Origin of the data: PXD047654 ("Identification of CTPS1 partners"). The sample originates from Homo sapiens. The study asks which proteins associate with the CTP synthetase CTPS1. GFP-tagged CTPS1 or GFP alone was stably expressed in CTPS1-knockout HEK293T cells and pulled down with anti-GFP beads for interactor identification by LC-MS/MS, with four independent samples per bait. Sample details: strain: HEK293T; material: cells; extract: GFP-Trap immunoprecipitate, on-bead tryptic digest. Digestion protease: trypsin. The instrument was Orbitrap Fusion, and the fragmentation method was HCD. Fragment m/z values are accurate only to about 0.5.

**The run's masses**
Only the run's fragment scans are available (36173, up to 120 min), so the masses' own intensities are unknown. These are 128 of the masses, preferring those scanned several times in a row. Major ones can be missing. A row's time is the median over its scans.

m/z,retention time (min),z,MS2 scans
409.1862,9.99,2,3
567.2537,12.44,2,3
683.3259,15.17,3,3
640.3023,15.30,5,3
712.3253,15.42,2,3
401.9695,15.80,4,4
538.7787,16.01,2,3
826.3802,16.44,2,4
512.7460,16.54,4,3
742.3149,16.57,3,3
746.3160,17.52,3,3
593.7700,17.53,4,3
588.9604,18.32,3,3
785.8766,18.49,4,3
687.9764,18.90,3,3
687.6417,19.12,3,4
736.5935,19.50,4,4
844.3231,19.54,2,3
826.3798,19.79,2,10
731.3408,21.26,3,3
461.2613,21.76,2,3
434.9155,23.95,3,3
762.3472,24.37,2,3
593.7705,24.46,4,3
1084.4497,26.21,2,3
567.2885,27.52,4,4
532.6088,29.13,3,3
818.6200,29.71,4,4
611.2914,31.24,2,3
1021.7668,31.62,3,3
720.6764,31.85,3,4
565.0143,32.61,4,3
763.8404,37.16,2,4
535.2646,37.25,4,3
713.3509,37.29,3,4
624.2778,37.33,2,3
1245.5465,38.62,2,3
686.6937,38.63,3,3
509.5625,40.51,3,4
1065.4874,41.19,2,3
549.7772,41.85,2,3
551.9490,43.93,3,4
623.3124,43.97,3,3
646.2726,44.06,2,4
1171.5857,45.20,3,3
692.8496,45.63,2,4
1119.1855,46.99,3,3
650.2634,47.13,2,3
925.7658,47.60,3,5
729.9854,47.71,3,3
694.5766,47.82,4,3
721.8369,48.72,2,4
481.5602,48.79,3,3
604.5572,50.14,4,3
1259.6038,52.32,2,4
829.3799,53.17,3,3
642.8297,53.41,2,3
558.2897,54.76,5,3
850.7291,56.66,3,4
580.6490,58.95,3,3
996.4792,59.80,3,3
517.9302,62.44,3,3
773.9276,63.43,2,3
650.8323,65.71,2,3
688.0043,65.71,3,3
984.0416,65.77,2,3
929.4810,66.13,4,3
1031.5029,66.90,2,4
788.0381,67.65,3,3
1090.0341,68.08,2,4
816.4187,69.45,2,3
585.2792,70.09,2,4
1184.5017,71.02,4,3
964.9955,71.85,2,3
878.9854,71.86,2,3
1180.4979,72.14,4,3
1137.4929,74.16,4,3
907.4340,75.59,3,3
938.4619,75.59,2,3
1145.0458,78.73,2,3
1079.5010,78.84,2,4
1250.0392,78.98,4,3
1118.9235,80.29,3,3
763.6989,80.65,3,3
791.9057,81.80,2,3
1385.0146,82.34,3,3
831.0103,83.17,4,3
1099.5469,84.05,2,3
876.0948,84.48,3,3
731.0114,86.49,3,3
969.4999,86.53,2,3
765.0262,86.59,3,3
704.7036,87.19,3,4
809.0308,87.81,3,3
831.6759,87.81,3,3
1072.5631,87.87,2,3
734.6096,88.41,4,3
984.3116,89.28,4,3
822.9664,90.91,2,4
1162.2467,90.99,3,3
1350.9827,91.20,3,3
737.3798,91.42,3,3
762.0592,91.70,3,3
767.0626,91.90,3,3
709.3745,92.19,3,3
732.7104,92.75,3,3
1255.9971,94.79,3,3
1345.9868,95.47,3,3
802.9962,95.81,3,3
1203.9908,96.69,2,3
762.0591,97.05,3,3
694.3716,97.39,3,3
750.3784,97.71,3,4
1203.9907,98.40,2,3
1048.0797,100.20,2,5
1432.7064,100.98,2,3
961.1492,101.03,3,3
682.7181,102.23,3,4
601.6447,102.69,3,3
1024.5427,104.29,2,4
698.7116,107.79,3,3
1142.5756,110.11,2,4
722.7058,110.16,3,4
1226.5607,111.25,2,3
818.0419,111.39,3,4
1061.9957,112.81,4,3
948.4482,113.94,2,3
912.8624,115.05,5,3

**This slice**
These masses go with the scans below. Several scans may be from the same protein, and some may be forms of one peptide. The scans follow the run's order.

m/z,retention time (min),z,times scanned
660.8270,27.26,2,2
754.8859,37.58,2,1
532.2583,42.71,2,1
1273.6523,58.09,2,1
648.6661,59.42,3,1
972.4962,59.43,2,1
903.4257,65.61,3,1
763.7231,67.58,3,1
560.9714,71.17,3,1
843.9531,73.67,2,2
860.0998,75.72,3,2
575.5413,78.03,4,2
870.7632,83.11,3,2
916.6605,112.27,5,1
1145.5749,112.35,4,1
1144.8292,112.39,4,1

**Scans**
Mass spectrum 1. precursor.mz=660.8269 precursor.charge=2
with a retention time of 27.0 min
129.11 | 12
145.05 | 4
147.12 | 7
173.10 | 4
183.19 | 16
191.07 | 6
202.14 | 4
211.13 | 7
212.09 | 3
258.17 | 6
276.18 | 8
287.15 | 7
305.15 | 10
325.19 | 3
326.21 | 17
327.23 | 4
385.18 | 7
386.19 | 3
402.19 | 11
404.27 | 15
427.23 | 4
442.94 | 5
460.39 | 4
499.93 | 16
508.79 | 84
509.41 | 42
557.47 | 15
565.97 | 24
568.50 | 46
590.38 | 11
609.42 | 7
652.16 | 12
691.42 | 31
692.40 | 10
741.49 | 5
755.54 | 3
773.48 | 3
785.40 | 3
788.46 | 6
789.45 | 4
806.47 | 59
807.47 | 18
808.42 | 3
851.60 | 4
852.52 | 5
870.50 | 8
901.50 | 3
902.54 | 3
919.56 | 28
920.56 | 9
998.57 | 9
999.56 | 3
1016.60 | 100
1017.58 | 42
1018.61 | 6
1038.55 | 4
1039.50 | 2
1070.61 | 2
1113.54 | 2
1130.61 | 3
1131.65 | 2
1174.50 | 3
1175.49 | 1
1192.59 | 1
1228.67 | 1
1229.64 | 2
Best hit: CSNPLDTSVKEK (0.99)
Peak labels: 147.12 is y1 +K, 276.18 is y2 +E, 404.27 is y3 +K, 590.38 is y5 +SV, 691.42 is y6 +T, 806.47 is y7 +D, 919.56 is y8 +L, 460.39 is y8++, 1016.60 is y9 +P, 508.79 is y9++, 1130.61 is y10 +N, 565.97 is y10++, 609.42 is y11++ +S, 191.07 is b2 +CS, 305.15 is b3 +N, 402.19 is b4 +P, 1174.50 is b11, 129.11 is y1-H2O, 258.17 is y2-H2O, 788.46 is y7-H2O, 901.50 is y8-H2O, 998.57 is y9-H2O, 499.93 is y9-H2O++, 173.10 is b2-H2O, 287.15 is b3-H2O, 385.18 is b4-NH3, 652.16 is precursor-H2O++, 692.40 is y6 isotope, 807.47 is y7 isotope, 920.56 is y8 isotope, 1017.58 is y9 isotope, 1131.65 is y10 isotope, 1175.49 is b11 isotope

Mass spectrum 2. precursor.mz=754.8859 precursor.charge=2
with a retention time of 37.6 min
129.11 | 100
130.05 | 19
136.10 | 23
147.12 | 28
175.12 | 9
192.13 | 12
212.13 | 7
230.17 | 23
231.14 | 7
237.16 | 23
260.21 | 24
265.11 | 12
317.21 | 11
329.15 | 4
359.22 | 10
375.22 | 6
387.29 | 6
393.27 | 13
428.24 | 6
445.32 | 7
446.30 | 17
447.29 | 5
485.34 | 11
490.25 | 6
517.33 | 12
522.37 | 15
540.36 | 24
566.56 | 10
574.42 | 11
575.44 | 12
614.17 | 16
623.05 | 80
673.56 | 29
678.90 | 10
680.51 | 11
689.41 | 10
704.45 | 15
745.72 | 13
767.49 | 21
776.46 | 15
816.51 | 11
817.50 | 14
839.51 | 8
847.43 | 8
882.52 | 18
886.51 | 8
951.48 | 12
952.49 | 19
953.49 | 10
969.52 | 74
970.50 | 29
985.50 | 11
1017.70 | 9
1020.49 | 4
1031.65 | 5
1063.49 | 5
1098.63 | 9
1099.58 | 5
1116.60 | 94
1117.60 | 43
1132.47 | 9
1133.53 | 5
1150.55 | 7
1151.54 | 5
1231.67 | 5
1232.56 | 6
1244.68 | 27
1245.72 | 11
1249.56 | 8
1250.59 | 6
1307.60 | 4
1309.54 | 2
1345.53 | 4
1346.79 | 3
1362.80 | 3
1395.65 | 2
Best hit: YTKFSDSYASVIK (0.99)
Peak labels: 147.12 is y1 +K, 260.21 is y2 +I, 359.22 is y3 +V, 446.30 is y4 +S, 517.33 is y5 +A, 680.51 is y6 +Y, 767.49 is y7 +S, 882.52 is y8 +D, 969.52 is y9 +S, 485.34 is y9++, 1116.60 is y10 +F, 1244.68 is y11 +K, 623.05 is y11++, 673.56 is y12++ +T, 265.11 is b2 +YT, 393.27 is b3 +K, 540.36 is b4 +F, 1063.49 is b9, 1150.55 is b10 +S, 1249.56 is b11 +V, 1362.80 is b12 +I, 129.11 is y1-H2O, 428.24 is y4-H2O, 951.48 is y9-H2O, 952.49 is y9-NH3, 1098.63 is y10-H2O, 375.22 is b3-H2O, 522.37 is b4-H2O, 1132.47 is b10-H2O, 1231.67 is b11-H2O, 1232.56 is b11-NH3, 237.16 is a2, 745.72 is precursor-H2O++, 447.29 is y4 isotope, 953.49 is y9-NH3 isotope, 970.50 is y9 isotope, 1117.60 is y10 isotope, 1151.54 is b10 isotope, 1245.72 is y11 isotope, 1250.59 is b11 isotope

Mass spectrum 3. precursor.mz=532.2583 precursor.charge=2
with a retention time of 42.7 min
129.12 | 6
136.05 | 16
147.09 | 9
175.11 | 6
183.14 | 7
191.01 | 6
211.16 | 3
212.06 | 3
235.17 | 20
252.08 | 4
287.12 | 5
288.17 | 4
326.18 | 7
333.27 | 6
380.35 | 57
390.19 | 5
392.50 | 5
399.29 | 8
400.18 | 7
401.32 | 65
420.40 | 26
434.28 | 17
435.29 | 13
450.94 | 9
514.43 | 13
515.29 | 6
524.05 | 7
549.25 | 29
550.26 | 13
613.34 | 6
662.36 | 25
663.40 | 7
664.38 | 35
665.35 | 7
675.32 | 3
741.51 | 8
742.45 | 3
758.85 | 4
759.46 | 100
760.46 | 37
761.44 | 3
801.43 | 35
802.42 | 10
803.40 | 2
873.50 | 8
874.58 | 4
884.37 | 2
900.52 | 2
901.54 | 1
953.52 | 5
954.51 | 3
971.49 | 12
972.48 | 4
Compared with scan 1, the neutral mass is about 257.14 Da lighter. Shared peaks include that scan's b2 and y1. Moved by the same mass: scan 1's y5 to 333.27 (y3 here), y6 to 434.28 (y4 here), y7 to 549.25 (y5 here), y8 to 662.36 (y6 here), y9 to 759.46 (y7 here).
Best hit: CSNPLDTSVK (0.99)
Peak labels: 147.09 is y1 +K, 333.27 is y3 +SV, 434.28 is y4 +T, 549.25 is y5 +D, 662.36 is y6 +L, 759.46 is y7 +P, 380.35 is y7++, 873.50 is y8 +N, 191.01 is b2 +CS, 129.12 is y1-H2O, 741.51 is y7-H2O, 287.12 is b3-H2O, 613.34 is b6-NH3, 900.52 is b9-NH3, 550.26 is y5 isotope, 663.40 is y6 isotope, 760.46 is y7 isotope, 874.58 is y8 isotope, 901.54 is b9-NH3 isotope

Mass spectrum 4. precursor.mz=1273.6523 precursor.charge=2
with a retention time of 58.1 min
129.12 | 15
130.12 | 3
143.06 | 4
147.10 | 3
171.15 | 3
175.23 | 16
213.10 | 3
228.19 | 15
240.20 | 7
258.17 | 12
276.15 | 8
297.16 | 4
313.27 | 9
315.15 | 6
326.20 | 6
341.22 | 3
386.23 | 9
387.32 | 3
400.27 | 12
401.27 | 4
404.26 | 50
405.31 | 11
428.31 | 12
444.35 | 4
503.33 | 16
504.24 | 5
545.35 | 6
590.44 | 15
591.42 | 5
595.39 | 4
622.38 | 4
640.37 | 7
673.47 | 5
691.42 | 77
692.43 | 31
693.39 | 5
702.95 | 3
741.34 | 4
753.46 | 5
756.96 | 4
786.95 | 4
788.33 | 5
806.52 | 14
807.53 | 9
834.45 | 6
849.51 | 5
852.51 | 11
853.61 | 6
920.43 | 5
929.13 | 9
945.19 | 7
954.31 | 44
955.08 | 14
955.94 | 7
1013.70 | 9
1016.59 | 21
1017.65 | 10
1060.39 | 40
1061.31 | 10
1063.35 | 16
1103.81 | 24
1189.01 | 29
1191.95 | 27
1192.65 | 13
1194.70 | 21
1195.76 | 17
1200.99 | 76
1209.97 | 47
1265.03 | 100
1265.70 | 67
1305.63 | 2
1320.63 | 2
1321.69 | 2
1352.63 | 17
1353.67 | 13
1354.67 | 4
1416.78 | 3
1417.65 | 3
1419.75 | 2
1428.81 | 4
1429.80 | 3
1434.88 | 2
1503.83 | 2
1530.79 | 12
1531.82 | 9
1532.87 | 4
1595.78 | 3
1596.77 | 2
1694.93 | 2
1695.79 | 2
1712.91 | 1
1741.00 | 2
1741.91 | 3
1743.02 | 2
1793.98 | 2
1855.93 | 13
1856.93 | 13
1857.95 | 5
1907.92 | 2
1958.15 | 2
Best hit: no reliable match

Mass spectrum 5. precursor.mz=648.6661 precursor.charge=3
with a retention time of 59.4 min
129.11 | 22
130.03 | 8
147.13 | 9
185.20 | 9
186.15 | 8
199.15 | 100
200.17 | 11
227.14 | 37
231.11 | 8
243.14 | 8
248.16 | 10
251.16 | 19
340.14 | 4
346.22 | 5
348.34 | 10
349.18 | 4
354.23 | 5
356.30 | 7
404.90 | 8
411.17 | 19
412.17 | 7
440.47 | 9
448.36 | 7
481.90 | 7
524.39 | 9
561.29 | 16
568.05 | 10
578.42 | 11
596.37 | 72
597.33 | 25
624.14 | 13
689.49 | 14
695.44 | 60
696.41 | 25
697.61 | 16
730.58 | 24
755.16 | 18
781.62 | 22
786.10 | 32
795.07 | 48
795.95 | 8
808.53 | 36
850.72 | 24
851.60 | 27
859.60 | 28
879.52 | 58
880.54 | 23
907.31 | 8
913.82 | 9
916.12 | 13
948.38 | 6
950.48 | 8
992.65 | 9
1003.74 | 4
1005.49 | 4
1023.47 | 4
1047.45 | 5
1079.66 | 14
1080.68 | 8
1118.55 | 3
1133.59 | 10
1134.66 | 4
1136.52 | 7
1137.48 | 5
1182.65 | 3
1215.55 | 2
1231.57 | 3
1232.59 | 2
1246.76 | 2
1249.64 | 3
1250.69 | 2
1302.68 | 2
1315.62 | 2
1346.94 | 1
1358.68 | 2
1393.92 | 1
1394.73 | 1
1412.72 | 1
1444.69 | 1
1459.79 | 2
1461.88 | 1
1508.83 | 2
Best hit: LLETC(+305.07)SIALVGKYTK (0.80)
Peak labels: 147.13 is y1 +K, 248.16 is y2 +T, 411.17 is y3 +Y, 596.37 is y5 +GK, 695.44 is y6 +V, 348.34 is y6++, 808.53 is y7 +L, 404.90 is y7++, 879.52 is y8 +A, 440.47 is y8++, 992.65 is y9 +I, 1079.66 is y10 +S, 795.07 is y12++ +TC(+305.07), 859.60 is y13++ +E, 916.12 is y14++ +L, 227.14 is b2 +LL, 356.30 is b3 +E, 1136.52 is b8, 1249.64 is b9 +L, 129.11 is y1-H2O, 231.11 is y2-NH3, 578.42 is y5-H2O, 786.10 is y12-H2O++, 1047.45 is b7-H2O, 1118.55 is b8-H2O, 1231.57 is b9-H2O, 199.15 is a2, 524.39 is b7-H2O++ or y12-H2O+++, 412.17 is y3 isotope, 597.33 is y5 isotope, 696.41 is y6 isotope, 880.54 is y8 isotope, 1080.68 is y10 isotope, 1137.48 is b8 isotope, 1232.59 is b9-H2O isotope, 1250.69 is b9 isotope

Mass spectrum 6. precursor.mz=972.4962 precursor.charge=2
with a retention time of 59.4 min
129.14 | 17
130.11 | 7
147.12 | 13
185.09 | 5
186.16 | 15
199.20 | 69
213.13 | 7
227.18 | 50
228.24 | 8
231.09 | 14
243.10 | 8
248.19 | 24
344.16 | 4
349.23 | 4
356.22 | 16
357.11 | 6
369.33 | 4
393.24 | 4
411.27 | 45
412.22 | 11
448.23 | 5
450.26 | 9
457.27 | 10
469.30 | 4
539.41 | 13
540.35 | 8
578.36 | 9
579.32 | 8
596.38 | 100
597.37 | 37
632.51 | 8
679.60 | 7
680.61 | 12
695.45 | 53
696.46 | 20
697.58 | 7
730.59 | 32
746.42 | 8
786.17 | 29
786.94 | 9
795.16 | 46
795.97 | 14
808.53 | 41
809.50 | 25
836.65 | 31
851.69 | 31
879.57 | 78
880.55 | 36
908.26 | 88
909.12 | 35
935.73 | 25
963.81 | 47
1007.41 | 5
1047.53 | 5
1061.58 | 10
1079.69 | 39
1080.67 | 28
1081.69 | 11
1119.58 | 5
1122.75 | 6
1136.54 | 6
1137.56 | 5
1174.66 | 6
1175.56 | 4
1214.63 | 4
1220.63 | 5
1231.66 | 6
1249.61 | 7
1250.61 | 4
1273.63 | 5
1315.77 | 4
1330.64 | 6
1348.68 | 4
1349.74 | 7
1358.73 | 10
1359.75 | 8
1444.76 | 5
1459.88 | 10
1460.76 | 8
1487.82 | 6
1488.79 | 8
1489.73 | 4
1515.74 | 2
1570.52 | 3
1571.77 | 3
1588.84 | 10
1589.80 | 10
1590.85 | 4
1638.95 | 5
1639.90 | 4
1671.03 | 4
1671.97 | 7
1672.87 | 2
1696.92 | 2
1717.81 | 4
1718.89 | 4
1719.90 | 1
Best hit: LLETC(+305.07)SIALVGKYTK (0.90)
Peak labels: 147.12 is y1 +K, 248.19 is y2 +T, 411.27 is y3 +Y, 539.41 is y4 +K, 596.38 is y5 +G, 695.45 is y6 +V, 808.53 is y7 +L, 879.57 is y8 +A, 1079.69 is y10 +SI, 1487.82 is y11 +C(+305.07), 1588.84 is y12 +T, 795.16 is y12++, 1717.81 is y13 +E, 227.18 is b2 +LL, 356.22 is b3 +E, 457.27 is b4 +T, 1136.54 is b8, 1249.61 is b9 +L, 1348.68 is b10 +V, 1696.92 is b13 +GKY, 129.14 is y1-H2O, 231.09 is y2-NH3, 393.24 is y3-H2O, 578.36 is y5-H2O, 1061.58 is y10-H2O, 1571.77 is y12-NH3, 786.17 is y12-H2O++, 1047.53 is b7-H2O, 1231.66 is b9-H2O, 1330.64 is b10-H2O, 1515.74 is b12-H2O, 199.20 is a2, 963.81 is precursor-H2O++, 412.22 is y3 isotope, 597.37 is y5 isotope, 696.46 is y6 isotope, 809.50 is y7 isotope, 880.55 is y8 isotope, 1080.67 is y10 isotope, 1137.56 is b8 isotope, 1250.61 is b9 isotope, 1589.80 is y12 isotope, 1718.89 is y13 isotope

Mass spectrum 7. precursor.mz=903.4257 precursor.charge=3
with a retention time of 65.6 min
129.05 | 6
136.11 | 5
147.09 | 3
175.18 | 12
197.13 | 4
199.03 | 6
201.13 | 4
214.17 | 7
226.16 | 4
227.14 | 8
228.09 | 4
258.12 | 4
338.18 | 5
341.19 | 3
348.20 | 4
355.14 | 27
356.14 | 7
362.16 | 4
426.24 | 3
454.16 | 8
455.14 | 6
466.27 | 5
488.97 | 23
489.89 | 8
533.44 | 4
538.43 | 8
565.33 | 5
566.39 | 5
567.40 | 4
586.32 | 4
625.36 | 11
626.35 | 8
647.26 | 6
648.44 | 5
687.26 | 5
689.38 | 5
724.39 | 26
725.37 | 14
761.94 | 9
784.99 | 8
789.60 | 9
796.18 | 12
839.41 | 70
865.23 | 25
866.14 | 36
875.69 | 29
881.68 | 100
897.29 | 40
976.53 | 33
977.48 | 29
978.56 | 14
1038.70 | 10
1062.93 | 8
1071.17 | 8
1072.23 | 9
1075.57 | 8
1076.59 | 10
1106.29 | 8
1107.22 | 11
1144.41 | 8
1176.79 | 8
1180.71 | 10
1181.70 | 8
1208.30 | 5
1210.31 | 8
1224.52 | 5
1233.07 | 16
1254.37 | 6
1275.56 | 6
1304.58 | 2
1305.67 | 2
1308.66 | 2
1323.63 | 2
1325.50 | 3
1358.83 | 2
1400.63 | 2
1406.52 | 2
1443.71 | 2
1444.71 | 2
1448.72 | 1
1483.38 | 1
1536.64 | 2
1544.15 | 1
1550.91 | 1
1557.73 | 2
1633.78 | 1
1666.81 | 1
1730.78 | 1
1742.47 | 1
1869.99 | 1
Best hit: ISM(+15.99)FCHVEPEQVICVHDVSSIYR picked at isotope +1 (0.65); else ISM(+15.99)FCHVEPEQ(+0.98)VICVHDVSSIYR (0.20)
The 1 Da shift has two readings: isotope or deamidation.
Peak labels, taking the likeliest candidate: 175.18 is y1 +R, 338.18 is y2 +Y, 226.16 is y3++ +I, 625.36 is y5 +SS, 724.39 is y6 +V, 839.41 is y7 +D, 976.53 is y8 +H, 488.97 is y8++, 1075.57 is y9 +V, 1107.22 is y19++, 1180.71 is y20++ +F, 1254.37 is y21++ +M(+15.99), 201.13 is b2 +IS, 348.20 is b3 +M(+15.99), 1076.59 is b19-H2O++, 1176.79 is b21-H2O++, 897.29 is precursor-H2O+++, 136.11 is imm. Y, 725.37 is y6 isotope

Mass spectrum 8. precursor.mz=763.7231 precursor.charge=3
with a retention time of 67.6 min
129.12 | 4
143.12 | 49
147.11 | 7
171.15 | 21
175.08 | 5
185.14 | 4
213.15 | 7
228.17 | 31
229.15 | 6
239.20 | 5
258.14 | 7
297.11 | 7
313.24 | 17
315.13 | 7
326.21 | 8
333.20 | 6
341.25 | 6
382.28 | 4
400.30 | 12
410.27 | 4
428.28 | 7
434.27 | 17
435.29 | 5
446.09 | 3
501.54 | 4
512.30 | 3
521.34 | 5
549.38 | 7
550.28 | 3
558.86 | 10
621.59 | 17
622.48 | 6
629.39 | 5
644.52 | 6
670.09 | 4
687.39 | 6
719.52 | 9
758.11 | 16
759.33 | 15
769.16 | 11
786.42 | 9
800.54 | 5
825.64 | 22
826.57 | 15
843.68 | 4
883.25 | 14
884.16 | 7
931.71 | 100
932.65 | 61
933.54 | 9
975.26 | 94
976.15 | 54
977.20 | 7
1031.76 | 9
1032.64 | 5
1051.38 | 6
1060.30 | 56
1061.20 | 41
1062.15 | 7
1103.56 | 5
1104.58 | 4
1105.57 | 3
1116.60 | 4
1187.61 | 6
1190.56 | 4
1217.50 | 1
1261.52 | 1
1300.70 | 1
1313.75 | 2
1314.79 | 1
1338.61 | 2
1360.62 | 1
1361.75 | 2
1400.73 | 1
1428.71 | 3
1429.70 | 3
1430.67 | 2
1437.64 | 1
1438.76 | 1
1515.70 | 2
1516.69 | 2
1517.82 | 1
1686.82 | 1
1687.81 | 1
Compared with scan 3, this peptide measures about 1225.65 Da heavier. Recurring here: scan 3's y1, y3, y4 and y5.
Best hit: GLGLSPDLVVCRCSNP(+15.99)LDTSVK (0.55)
Peak labels: 147.11 is y1 +K, 333.20 is y3 +SV, 434.27 is y4 +T, 549.38 is y5 +D, 1338.61 is y12, 670.09 is y12++, 1437.64 is y13 +V, 719.52 is y13++, 769.16 is y14++ +V, 825.64 is y15++ +L, 883.25 is y16++ +D, 931.71 is y17++ +P, 621.59 is y17+++, 975.26 is y18++ +S, 1031.76 is y19++ +L, 1060.30 is y20++ +G, 1116.60 is y21++ +L, 171.15 is b2 +GL, 228.17 is b3 +G, 341.25 is b4 +L, 428.28 is b5 +S, 1313.75 is b13, 1400.73 is b14 +S, 129.12 is y1-H2O, 315.13 is y3-H2O, 410.27 is b5-H2O, 143.12 is a2, 313.24 is a4, 400.30 is a5, 435.29 is y4 isotope, 550.28 is y5 isotope, 1314.79 is b13 isotope, 1438.76 is y13 isotope

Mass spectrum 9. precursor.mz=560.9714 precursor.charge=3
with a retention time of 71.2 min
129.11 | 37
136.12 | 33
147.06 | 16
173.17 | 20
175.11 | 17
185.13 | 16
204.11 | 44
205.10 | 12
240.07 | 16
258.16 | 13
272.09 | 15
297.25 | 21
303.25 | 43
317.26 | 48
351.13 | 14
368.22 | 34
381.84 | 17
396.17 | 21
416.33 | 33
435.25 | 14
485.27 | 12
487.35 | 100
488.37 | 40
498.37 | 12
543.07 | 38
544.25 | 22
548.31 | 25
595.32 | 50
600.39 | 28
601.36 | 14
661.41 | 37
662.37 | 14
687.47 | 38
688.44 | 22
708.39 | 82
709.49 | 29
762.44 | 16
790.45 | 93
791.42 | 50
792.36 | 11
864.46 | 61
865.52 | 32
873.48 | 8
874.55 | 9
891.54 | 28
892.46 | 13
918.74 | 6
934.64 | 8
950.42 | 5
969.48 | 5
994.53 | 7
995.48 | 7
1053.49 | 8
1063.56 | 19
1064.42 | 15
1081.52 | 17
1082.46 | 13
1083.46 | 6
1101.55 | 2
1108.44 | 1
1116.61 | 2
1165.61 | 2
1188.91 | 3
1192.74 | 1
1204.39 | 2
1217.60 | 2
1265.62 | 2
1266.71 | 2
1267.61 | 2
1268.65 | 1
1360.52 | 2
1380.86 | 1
Best hit: YDRLLETCSIALVGK (0.99)
Peak labels: 147.06 is y1 +K, 204.11 is y2 +G, 303.25 is y3 +V, 416.33 is y4 +L, 487.35 is y5 +A, 600.39 is y6 +I, 687.47 is y7 +S, 435.25 is b3 +YDR, 548.31 is b4 +L, 661.41 is b5 +L, 994.53 is b8 +ETC, 1081.52 is b9 +S, 1265.62 is b11 +IA, 129.11 is y1-H2O, 1063.56 is b9-H2O, 762.44 is a6, 1053.49 is a9, 396.17 is y8++ or b6++, 790.45 is y8 or b6, 891.54 is y9 or b7, 136.12 is imm. Y, 488.37 is y5 isotope, 601.36 is y6 isotope, 662.37 is b5 isotope, 688.44 is y7 isotope, 1064.42 is b9-H2O isotope, 1082.46 is b9 isotope

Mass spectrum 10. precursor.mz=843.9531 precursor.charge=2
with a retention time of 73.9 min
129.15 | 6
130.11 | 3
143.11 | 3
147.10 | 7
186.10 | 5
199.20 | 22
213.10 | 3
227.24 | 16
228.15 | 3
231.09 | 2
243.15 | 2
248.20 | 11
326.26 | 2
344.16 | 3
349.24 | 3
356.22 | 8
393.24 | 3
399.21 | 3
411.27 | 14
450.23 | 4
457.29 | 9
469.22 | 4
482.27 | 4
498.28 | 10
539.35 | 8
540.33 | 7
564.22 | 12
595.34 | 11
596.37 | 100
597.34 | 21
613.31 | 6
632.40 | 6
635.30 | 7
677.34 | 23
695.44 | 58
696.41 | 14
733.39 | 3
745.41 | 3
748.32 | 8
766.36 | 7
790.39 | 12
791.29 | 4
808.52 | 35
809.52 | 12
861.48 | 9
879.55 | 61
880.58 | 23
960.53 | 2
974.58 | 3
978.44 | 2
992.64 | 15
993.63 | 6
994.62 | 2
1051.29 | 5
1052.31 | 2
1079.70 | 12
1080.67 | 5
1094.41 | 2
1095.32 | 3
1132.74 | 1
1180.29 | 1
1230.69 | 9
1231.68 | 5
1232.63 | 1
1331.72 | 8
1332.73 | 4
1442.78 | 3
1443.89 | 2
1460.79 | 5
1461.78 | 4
Against scan 6, this peptide measures about 257.09 Da lighter. Recurring here: that scan's y2, y3, y4, y5, y6, y7, y8 and y10. Shifted by that mass: that scan's y11 to 1230.69, y12 to 1331.72, y13 to 1460.79.
Best hit: LLETC(+47.98)SIALVGKYTK (0.90)
Peak labels: 147.10 is y1 +K, 248.20 is y2 +T, 411.27 is y3 +Y, 539.35 is y4 +K, 596.37 is y5 +G, 695.44 is y6 +V, 808.52 is y7 +L, 879.55 is y8 +A, 992.64 is y9 +I, 1079.70 is y10 +S, 1230.69 is y11 +C(+47.98), 1331.72 is y12 +T, 1460.79 is y13 +E, 227.24 is b2 +LL, 356.22 is b3 +E, 457.29 is b4 +T, 129.15 is y1-H2O, 231.09 is y2-NH3, 393.24 is y3-H2O, 1442.78 is y13-H2O, 677.34 is b6-H2O, 790.39 is b7-H2O, 861.48 is b8-H2O, 199.20 is a2, 597.34 is y5 isotope, 696.41 is y6 isotope, 791.29 is b7-H2O isotope, 809.52 is y7 isotope, 880.58 is y8 isotope, 993.63 is y9 isotope, 1080.67 is y10 isotope, 1231.68 is y11 isotope, 1332.73 is y12 isotope, 1461.78 is y13 isotope

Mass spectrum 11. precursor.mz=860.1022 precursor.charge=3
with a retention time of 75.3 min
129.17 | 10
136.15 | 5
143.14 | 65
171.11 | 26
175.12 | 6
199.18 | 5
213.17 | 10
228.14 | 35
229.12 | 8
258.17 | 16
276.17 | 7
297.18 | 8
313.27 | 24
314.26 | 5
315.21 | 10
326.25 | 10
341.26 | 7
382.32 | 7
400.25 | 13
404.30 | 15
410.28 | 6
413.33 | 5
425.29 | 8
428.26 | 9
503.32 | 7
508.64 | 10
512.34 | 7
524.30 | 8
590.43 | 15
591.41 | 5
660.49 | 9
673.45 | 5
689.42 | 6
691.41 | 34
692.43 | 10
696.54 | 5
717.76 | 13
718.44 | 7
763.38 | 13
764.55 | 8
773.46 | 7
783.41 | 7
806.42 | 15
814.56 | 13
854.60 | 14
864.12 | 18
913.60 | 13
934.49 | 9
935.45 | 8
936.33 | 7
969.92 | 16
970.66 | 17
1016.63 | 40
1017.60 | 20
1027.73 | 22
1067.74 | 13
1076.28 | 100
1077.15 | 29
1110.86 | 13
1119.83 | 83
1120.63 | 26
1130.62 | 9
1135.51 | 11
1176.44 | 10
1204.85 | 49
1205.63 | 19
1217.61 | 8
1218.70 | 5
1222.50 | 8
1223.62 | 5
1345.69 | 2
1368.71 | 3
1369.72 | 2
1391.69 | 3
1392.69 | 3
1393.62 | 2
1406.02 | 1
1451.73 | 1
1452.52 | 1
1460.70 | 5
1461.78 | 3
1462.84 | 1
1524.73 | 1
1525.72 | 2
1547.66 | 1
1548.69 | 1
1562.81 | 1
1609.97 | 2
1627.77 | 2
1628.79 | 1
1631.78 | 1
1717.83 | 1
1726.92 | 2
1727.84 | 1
Against scan 1, this peptide measures about 1257.65 Da heavier. Recurring here: that scan's y2, y3, y5, y6, y7, y9 and y10. Shifted by that mass: scan 1's b3 to 1562.81 (b15 here).
Best hit: GLGLSPDLVVCRC(+47.98)SNPLDTSVKEK (0.75); else GLGLSPDLVVC(+47.98)RCSNPLDTSVKEK (0.15)
The fragments leave the site open.
Peak labels, taking the likeliest candidate: 276.17 is y2 +EK, 404.30 is y3 +K, 503.32 is y4 +V, 590.43 is y5 +S, 691.41 is y6 +T, 806.42 is y7 +D, 1016.63 is y9 +PL, 1130.62 is y10 +N, 1217.61 is y11 +S, 1368.71 is y12 +C(+47.98), 1524.73 is y13 +R, 1627.77 is y14 +C, 814.56 is y14++, 864.12 is y15++ +V, 913.60 is y16++ +V, 969.92 is y17++ +L, 1027.73 is y18++ +D, 1076.28 is y19++ +P, 717.76 is y19+++, 1119.83 is y20++ +S, 1176.44 is y21++ +L, 1204.85 is y22++ +G, 171.11 is b2 +GL, 228.14 is b3 +G, 341.26 is b4 +L, 428.26 is b5 +S, 1562.81 is b15, 129.17 is y1-H2O, 258.17 is y2-H2O, 673.45 is y6-H2O, 410.28 is b5-H2O, 934.49 is b10-NH3, 143.14 is a2, 313.27 is a4, 400.25 is a5, 591.41 is y5 isotope, 692.43 is y6 isotope, 1017.60 is y9 isotope, 1218.70 is y11 isotope, 1369.72 is y12 isotope, 1628.79 is y14 isotope

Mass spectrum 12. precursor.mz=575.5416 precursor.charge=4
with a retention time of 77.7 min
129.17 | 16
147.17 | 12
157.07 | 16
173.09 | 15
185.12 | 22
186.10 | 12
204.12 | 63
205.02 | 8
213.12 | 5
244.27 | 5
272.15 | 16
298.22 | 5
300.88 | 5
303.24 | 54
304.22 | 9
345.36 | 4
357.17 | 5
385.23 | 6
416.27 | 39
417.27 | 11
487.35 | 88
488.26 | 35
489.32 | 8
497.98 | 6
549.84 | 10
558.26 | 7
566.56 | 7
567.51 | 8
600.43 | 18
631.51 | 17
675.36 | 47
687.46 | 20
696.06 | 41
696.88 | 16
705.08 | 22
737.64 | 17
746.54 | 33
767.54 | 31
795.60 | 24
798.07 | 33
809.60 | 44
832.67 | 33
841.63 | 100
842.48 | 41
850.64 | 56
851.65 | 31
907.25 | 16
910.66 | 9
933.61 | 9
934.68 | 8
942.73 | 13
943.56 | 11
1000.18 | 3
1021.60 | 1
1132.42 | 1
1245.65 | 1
Relative to scan 9, the neutral mass is about 618.24 Da heavier. The peaks in common include that scan's y1, y2, y3, y4, y5, y6 and y7.
Best hit: EM(+15.99)ADRYDRLLETCSIALVGK (0.99)
Peak labels: 147.17 is y1 +K, 204.12 is y2 +G, 303.24 is y3 +V, 416.27 is y4 +L, 487.35 is y5 +A, 244.27 is y5++, 600.43 is y6 +I, 300.88 is y6++, 687.46 is y7 +S, 675.36 is y18+++, 705.08 is b11++, 850.64 is b14++ +TCS, 907.25 is b15++ +I, 942.73 is b16++ +A, 129.17 is y1-H2O, 558.26 is y11-H2O++, 631.51 is b10-H2O++, 696.06 is b11-H2O++, 746.54 is b12-H2O++, 798.07 is b13-H2O++, 933.61 is b16-H2O++, 417.27 is y4 isotope, 488.26 is y5 isotope

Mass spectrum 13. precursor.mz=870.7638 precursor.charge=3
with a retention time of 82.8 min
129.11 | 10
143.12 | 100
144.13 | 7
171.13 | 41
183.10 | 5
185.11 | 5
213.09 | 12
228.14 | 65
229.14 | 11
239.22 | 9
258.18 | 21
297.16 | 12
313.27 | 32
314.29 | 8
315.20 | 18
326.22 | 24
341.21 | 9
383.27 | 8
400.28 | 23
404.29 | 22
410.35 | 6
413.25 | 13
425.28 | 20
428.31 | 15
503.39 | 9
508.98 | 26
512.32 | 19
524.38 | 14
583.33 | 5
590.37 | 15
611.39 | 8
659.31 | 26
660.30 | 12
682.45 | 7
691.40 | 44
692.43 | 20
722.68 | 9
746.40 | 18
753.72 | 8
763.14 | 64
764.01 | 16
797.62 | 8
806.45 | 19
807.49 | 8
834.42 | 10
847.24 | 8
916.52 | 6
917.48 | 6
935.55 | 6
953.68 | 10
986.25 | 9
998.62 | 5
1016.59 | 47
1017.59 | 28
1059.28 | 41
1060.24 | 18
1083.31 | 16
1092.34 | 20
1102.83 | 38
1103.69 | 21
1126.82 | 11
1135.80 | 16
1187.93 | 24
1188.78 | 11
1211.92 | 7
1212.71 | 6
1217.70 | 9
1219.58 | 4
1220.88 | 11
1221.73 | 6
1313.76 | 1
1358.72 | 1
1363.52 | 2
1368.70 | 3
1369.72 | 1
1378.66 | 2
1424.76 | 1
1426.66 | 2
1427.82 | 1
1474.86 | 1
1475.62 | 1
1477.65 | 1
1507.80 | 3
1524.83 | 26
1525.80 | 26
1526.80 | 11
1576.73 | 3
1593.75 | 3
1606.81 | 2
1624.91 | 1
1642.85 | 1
Relative to scan 1, the neutral mass is about 1289.63 Da heavier. Recurring here: scan 1's y3, y5, y6, y7, y9 and y9++.
Best hit: GLGLSPDLVVCRCS(+79.97)NPLDTSVKEK (0.75)
Peak labels: 404.29 is y3 +KEK, 503.39 is y4 +V, 590.37 is y5 +S, 691.40 is y6 +T, 806.45 is y7 +D, 1016.59 is y9 +PL, 508.98 is y9++, 986.25 is y17++, 1092.34 is y19++ +PD, 1135.80 is y20++ +S, 1220.88 is y22++ +GL, 171.13 is b2 +GL, 228.14 is b3 +G, 341.21 is b4 +L, 428.31 is b5 +S, 1313.76 is b13, 129.11 is y1-H2O, 258.18 is y2-H2O, 998.62 is y9-H2O, 410.35 is b5-H2O, 834.42 is b9-H2O, 1576.73 is b15-H2O, 1593.75 is b16-H3PO4, 797.62 is b16-H3PO4++, 143.12 is a2, 313.27 is a4, 400.28 is a5, 692.43 is y6 isotope, 807.49 is y7 isotope, 1017.59 is y9 isotope

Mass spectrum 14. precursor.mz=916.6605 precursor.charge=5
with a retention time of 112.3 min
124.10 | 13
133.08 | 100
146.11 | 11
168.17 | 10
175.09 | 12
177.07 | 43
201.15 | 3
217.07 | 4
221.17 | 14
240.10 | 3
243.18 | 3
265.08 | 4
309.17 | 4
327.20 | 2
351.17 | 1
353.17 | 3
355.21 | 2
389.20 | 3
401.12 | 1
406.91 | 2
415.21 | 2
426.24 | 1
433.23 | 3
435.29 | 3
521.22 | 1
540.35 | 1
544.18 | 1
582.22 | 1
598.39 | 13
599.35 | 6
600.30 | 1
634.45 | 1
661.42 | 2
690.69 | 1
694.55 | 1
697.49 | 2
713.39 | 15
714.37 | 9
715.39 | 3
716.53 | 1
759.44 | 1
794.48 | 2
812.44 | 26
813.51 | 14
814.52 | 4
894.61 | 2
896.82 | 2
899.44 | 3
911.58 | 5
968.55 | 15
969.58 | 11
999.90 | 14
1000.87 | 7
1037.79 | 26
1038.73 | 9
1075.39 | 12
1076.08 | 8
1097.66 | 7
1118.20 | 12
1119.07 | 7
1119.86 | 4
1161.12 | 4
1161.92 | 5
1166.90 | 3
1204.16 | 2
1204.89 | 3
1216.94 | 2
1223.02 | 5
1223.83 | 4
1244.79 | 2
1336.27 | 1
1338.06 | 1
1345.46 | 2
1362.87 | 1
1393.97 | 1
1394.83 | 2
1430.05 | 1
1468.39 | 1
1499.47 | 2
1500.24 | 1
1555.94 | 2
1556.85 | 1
Best hit: ISM(+15.99)FCHVEPEQVICVHDVSSIYRVPLLLEEQ(+0.98)GVVDYFLR (0.40); else ISM(+15.99)FCHVEPEQ(+0.98)VICVHDVSSIYRVPLLLEEQGVVDYFLR (0.20); else ISM(+15.99)FCHVEPEQVICVHDVSSIYR(+0.98)VPLLLEEQGVVDYFLR (0.10)
The fragments leave the site open.
Peak labels, taking the likeliest candidate: 175.09 is y1 +R, 435.29 is y3 +FL, 598.39 is y4 +Y, 713.39 is y5 +D, 812.44 is y6 +V, 911.58 is y7 +V, 968.55 is y8 +G, 1097.66 is y9 +Q(+0.98), 201.15 is b2 +IS, 1037.79 is b27+++, 794.48 is y6-H2O, 894.61 is y7-NH3, 599.35 is y4 isotope, 714.37 is y5 isotope, 813.51 is y6 isotope, 969.58 is y8 isotope

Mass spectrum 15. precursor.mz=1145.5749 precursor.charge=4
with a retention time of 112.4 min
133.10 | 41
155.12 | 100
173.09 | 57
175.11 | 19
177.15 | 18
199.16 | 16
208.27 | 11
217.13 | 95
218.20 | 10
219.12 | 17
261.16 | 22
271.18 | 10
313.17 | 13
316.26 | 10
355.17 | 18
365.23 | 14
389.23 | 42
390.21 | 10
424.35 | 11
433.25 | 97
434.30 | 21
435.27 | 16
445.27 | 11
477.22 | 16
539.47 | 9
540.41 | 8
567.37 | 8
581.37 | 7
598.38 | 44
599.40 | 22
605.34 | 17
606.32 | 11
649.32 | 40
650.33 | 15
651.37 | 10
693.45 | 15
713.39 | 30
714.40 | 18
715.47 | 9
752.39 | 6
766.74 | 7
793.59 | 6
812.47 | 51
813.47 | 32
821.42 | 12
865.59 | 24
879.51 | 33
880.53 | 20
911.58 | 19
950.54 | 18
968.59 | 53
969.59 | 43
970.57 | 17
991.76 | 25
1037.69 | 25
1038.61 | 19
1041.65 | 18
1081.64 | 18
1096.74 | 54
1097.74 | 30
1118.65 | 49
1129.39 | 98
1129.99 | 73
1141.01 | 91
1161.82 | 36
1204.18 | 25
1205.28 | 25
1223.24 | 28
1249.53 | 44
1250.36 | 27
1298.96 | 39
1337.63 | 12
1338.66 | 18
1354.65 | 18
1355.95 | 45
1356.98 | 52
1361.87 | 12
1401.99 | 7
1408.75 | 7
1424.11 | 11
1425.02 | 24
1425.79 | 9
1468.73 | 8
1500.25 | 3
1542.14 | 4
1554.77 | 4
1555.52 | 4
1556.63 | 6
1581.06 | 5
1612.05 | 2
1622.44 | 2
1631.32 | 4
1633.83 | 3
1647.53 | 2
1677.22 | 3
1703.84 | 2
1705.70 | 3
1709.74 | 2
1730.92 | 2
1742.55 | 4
Best hit: ISM(+15.99)FCHVEPEQ(+0.98)VICVHDVSSIYRVPLLLEEQGVVDYFLR (0.35); else ISM(+15.99)FCHVEPEQVICVHDVSSIYRVPLLLEEQ(+0.98)GVVDYFLR (0.20); else ISM(+15.99)FCHVEPEQVICVHDVSSIYRVPLLLEEQGVVDYFLR picked at isotope +1 (0.15)
Peak labels, taking the likeliest candidate: 175.11 is y1 +R, 598.38 is y4 +YFL, 713.39 is y5 +D, 812.47 is y6 +V, 911.58 is y7 +V, 968.59 is y8 +G, 1096.74 is y9 +Q, 1354.65 is y11 +EE, 1581.06 is y13 +LL, 1161.82 is y19++, 1355.95 is y23++, 1424.11 is y24++ +H, 1631.32 is y28++, 1249.53 is y32+++, 1633.83 is b14, 1129.39 is b20++, 1500.25 is b26++, 1742.55 is b30++, 271.18 is y2-NH3, 581.37 is y4-NH3, 950.54 is y8-H2O, 1622.44 is y28-H2O++, 477.22 is b4-H2O, 173.09 is a2, 599.40 is y4 isotope, 714.40 is y5 isotope, 813.47 is y6 isotope, 1097.74 is y9 isotope

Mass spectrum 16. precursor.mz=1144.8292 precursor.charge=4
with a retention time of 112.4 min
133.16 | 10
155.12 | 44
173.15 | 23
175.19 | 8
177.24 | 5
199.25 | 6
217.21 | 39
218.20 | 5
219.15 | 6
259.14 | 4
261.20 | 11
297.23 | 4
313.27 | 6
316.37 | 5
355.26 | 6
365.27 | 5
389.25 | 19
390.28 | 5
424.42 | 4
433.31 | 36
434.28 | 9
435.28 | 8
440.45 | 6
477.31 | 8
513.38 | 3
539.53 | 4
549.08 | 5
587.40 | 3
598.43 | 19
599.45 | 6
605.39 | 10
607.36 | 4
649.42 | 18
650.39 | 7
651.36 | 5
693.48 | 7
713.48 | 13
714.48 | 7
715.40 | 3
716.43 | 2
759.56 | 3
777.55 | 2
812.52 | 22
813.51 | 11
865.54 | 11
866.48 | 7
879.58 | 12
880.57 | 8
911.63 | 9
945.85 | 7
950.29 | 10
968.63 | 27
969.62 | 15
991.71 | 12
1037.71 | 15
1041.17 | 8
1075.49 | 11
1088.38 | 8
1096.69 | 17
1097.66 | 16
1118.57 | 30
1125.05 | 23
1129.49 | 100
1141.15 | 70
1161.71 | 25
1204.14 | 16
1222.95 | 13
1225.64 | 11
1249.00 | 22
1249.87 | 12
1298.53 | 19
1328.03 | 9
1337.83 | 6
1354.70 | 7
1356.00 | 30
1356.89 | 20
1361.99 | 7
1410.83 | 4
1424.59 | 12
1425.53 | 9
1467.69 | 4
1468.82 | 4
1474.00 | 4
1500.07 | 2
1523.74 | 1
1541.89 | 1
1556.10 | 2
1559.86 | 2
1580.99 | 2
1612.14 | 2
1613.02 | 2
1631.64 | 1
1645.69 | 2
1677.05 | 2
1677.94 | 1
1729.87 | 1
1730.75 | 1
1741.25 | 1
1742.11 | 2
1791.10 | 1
Best hit: no reliable match

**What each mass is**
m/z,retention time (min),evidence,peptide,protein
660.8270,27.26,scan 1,CSNPLDTSVKEK,CTPS1
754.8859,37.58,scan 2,YTKFSDSYASVIK,CTPS1
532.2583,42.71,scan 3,CSNPLDTSVK,CTPS1
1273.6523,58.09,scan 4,unlabelled,-
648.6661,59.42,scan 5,LLETC(+305.07)SIALVGKYTK (uncertain),"CTPS1, if the peptide is right"
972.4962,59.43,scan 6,LLETC(+305.07)SIALVGKYTK,CTPS1
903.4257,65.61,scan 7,ISM(+15.99)FCHVEPEQVICVHDVSSIYR picked at isotope +1 (uncertain),CTPS1
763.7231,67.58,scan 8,GLGLSPDLVVCRCSNP(+15.99)LDTSVK (uncertain),"CTPS1, if the peptide is right"
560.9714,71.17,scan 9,YDRLLETCSIALVGK,CTPS1
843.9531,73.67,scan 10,LLETC(+47.98)SIALVGKYTK,CTPS1
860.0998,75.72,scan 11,GLGLSPDLVVCRC(+47.98)SNPLDTSVKEK (site uncertain),CTPS1
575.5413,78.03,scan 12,EM(+15.99)ADRYDRLLETCSIALVGK,CTPS1
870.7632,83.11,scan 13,GLGLSPDLVVCRCS(+79.97)NPLDTSVKEK (uncertain),"CTPS1, if the peptide is right"
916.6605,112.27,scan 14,ISM(+15.99)FCHVEPEQVICVHDVSSIYRVPLLLEEQ(+0.98)GVVDYFLR (only a guess),"CTPS1, if the peptide is right"
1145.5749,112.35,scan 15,ISM(+15.99)FCHVEPEQ(+0.98)VICVHDVSSIYRVPLLLEEQGVVDYFLR (only a guess),"CTPS1, if the peptide is right"
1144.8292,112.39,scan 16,unlabelled,-

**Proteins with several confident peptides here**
- Scans 1, 2, 3, 6, 7, 9, 10, 11 and 12: 8 peptides of CTP synthase 1 (CTPS1, P17812). These scans cover residues 206-252 and 287-319 of its 591 residues. Scans 5, 8, 13, 14 and 15 may belong here too.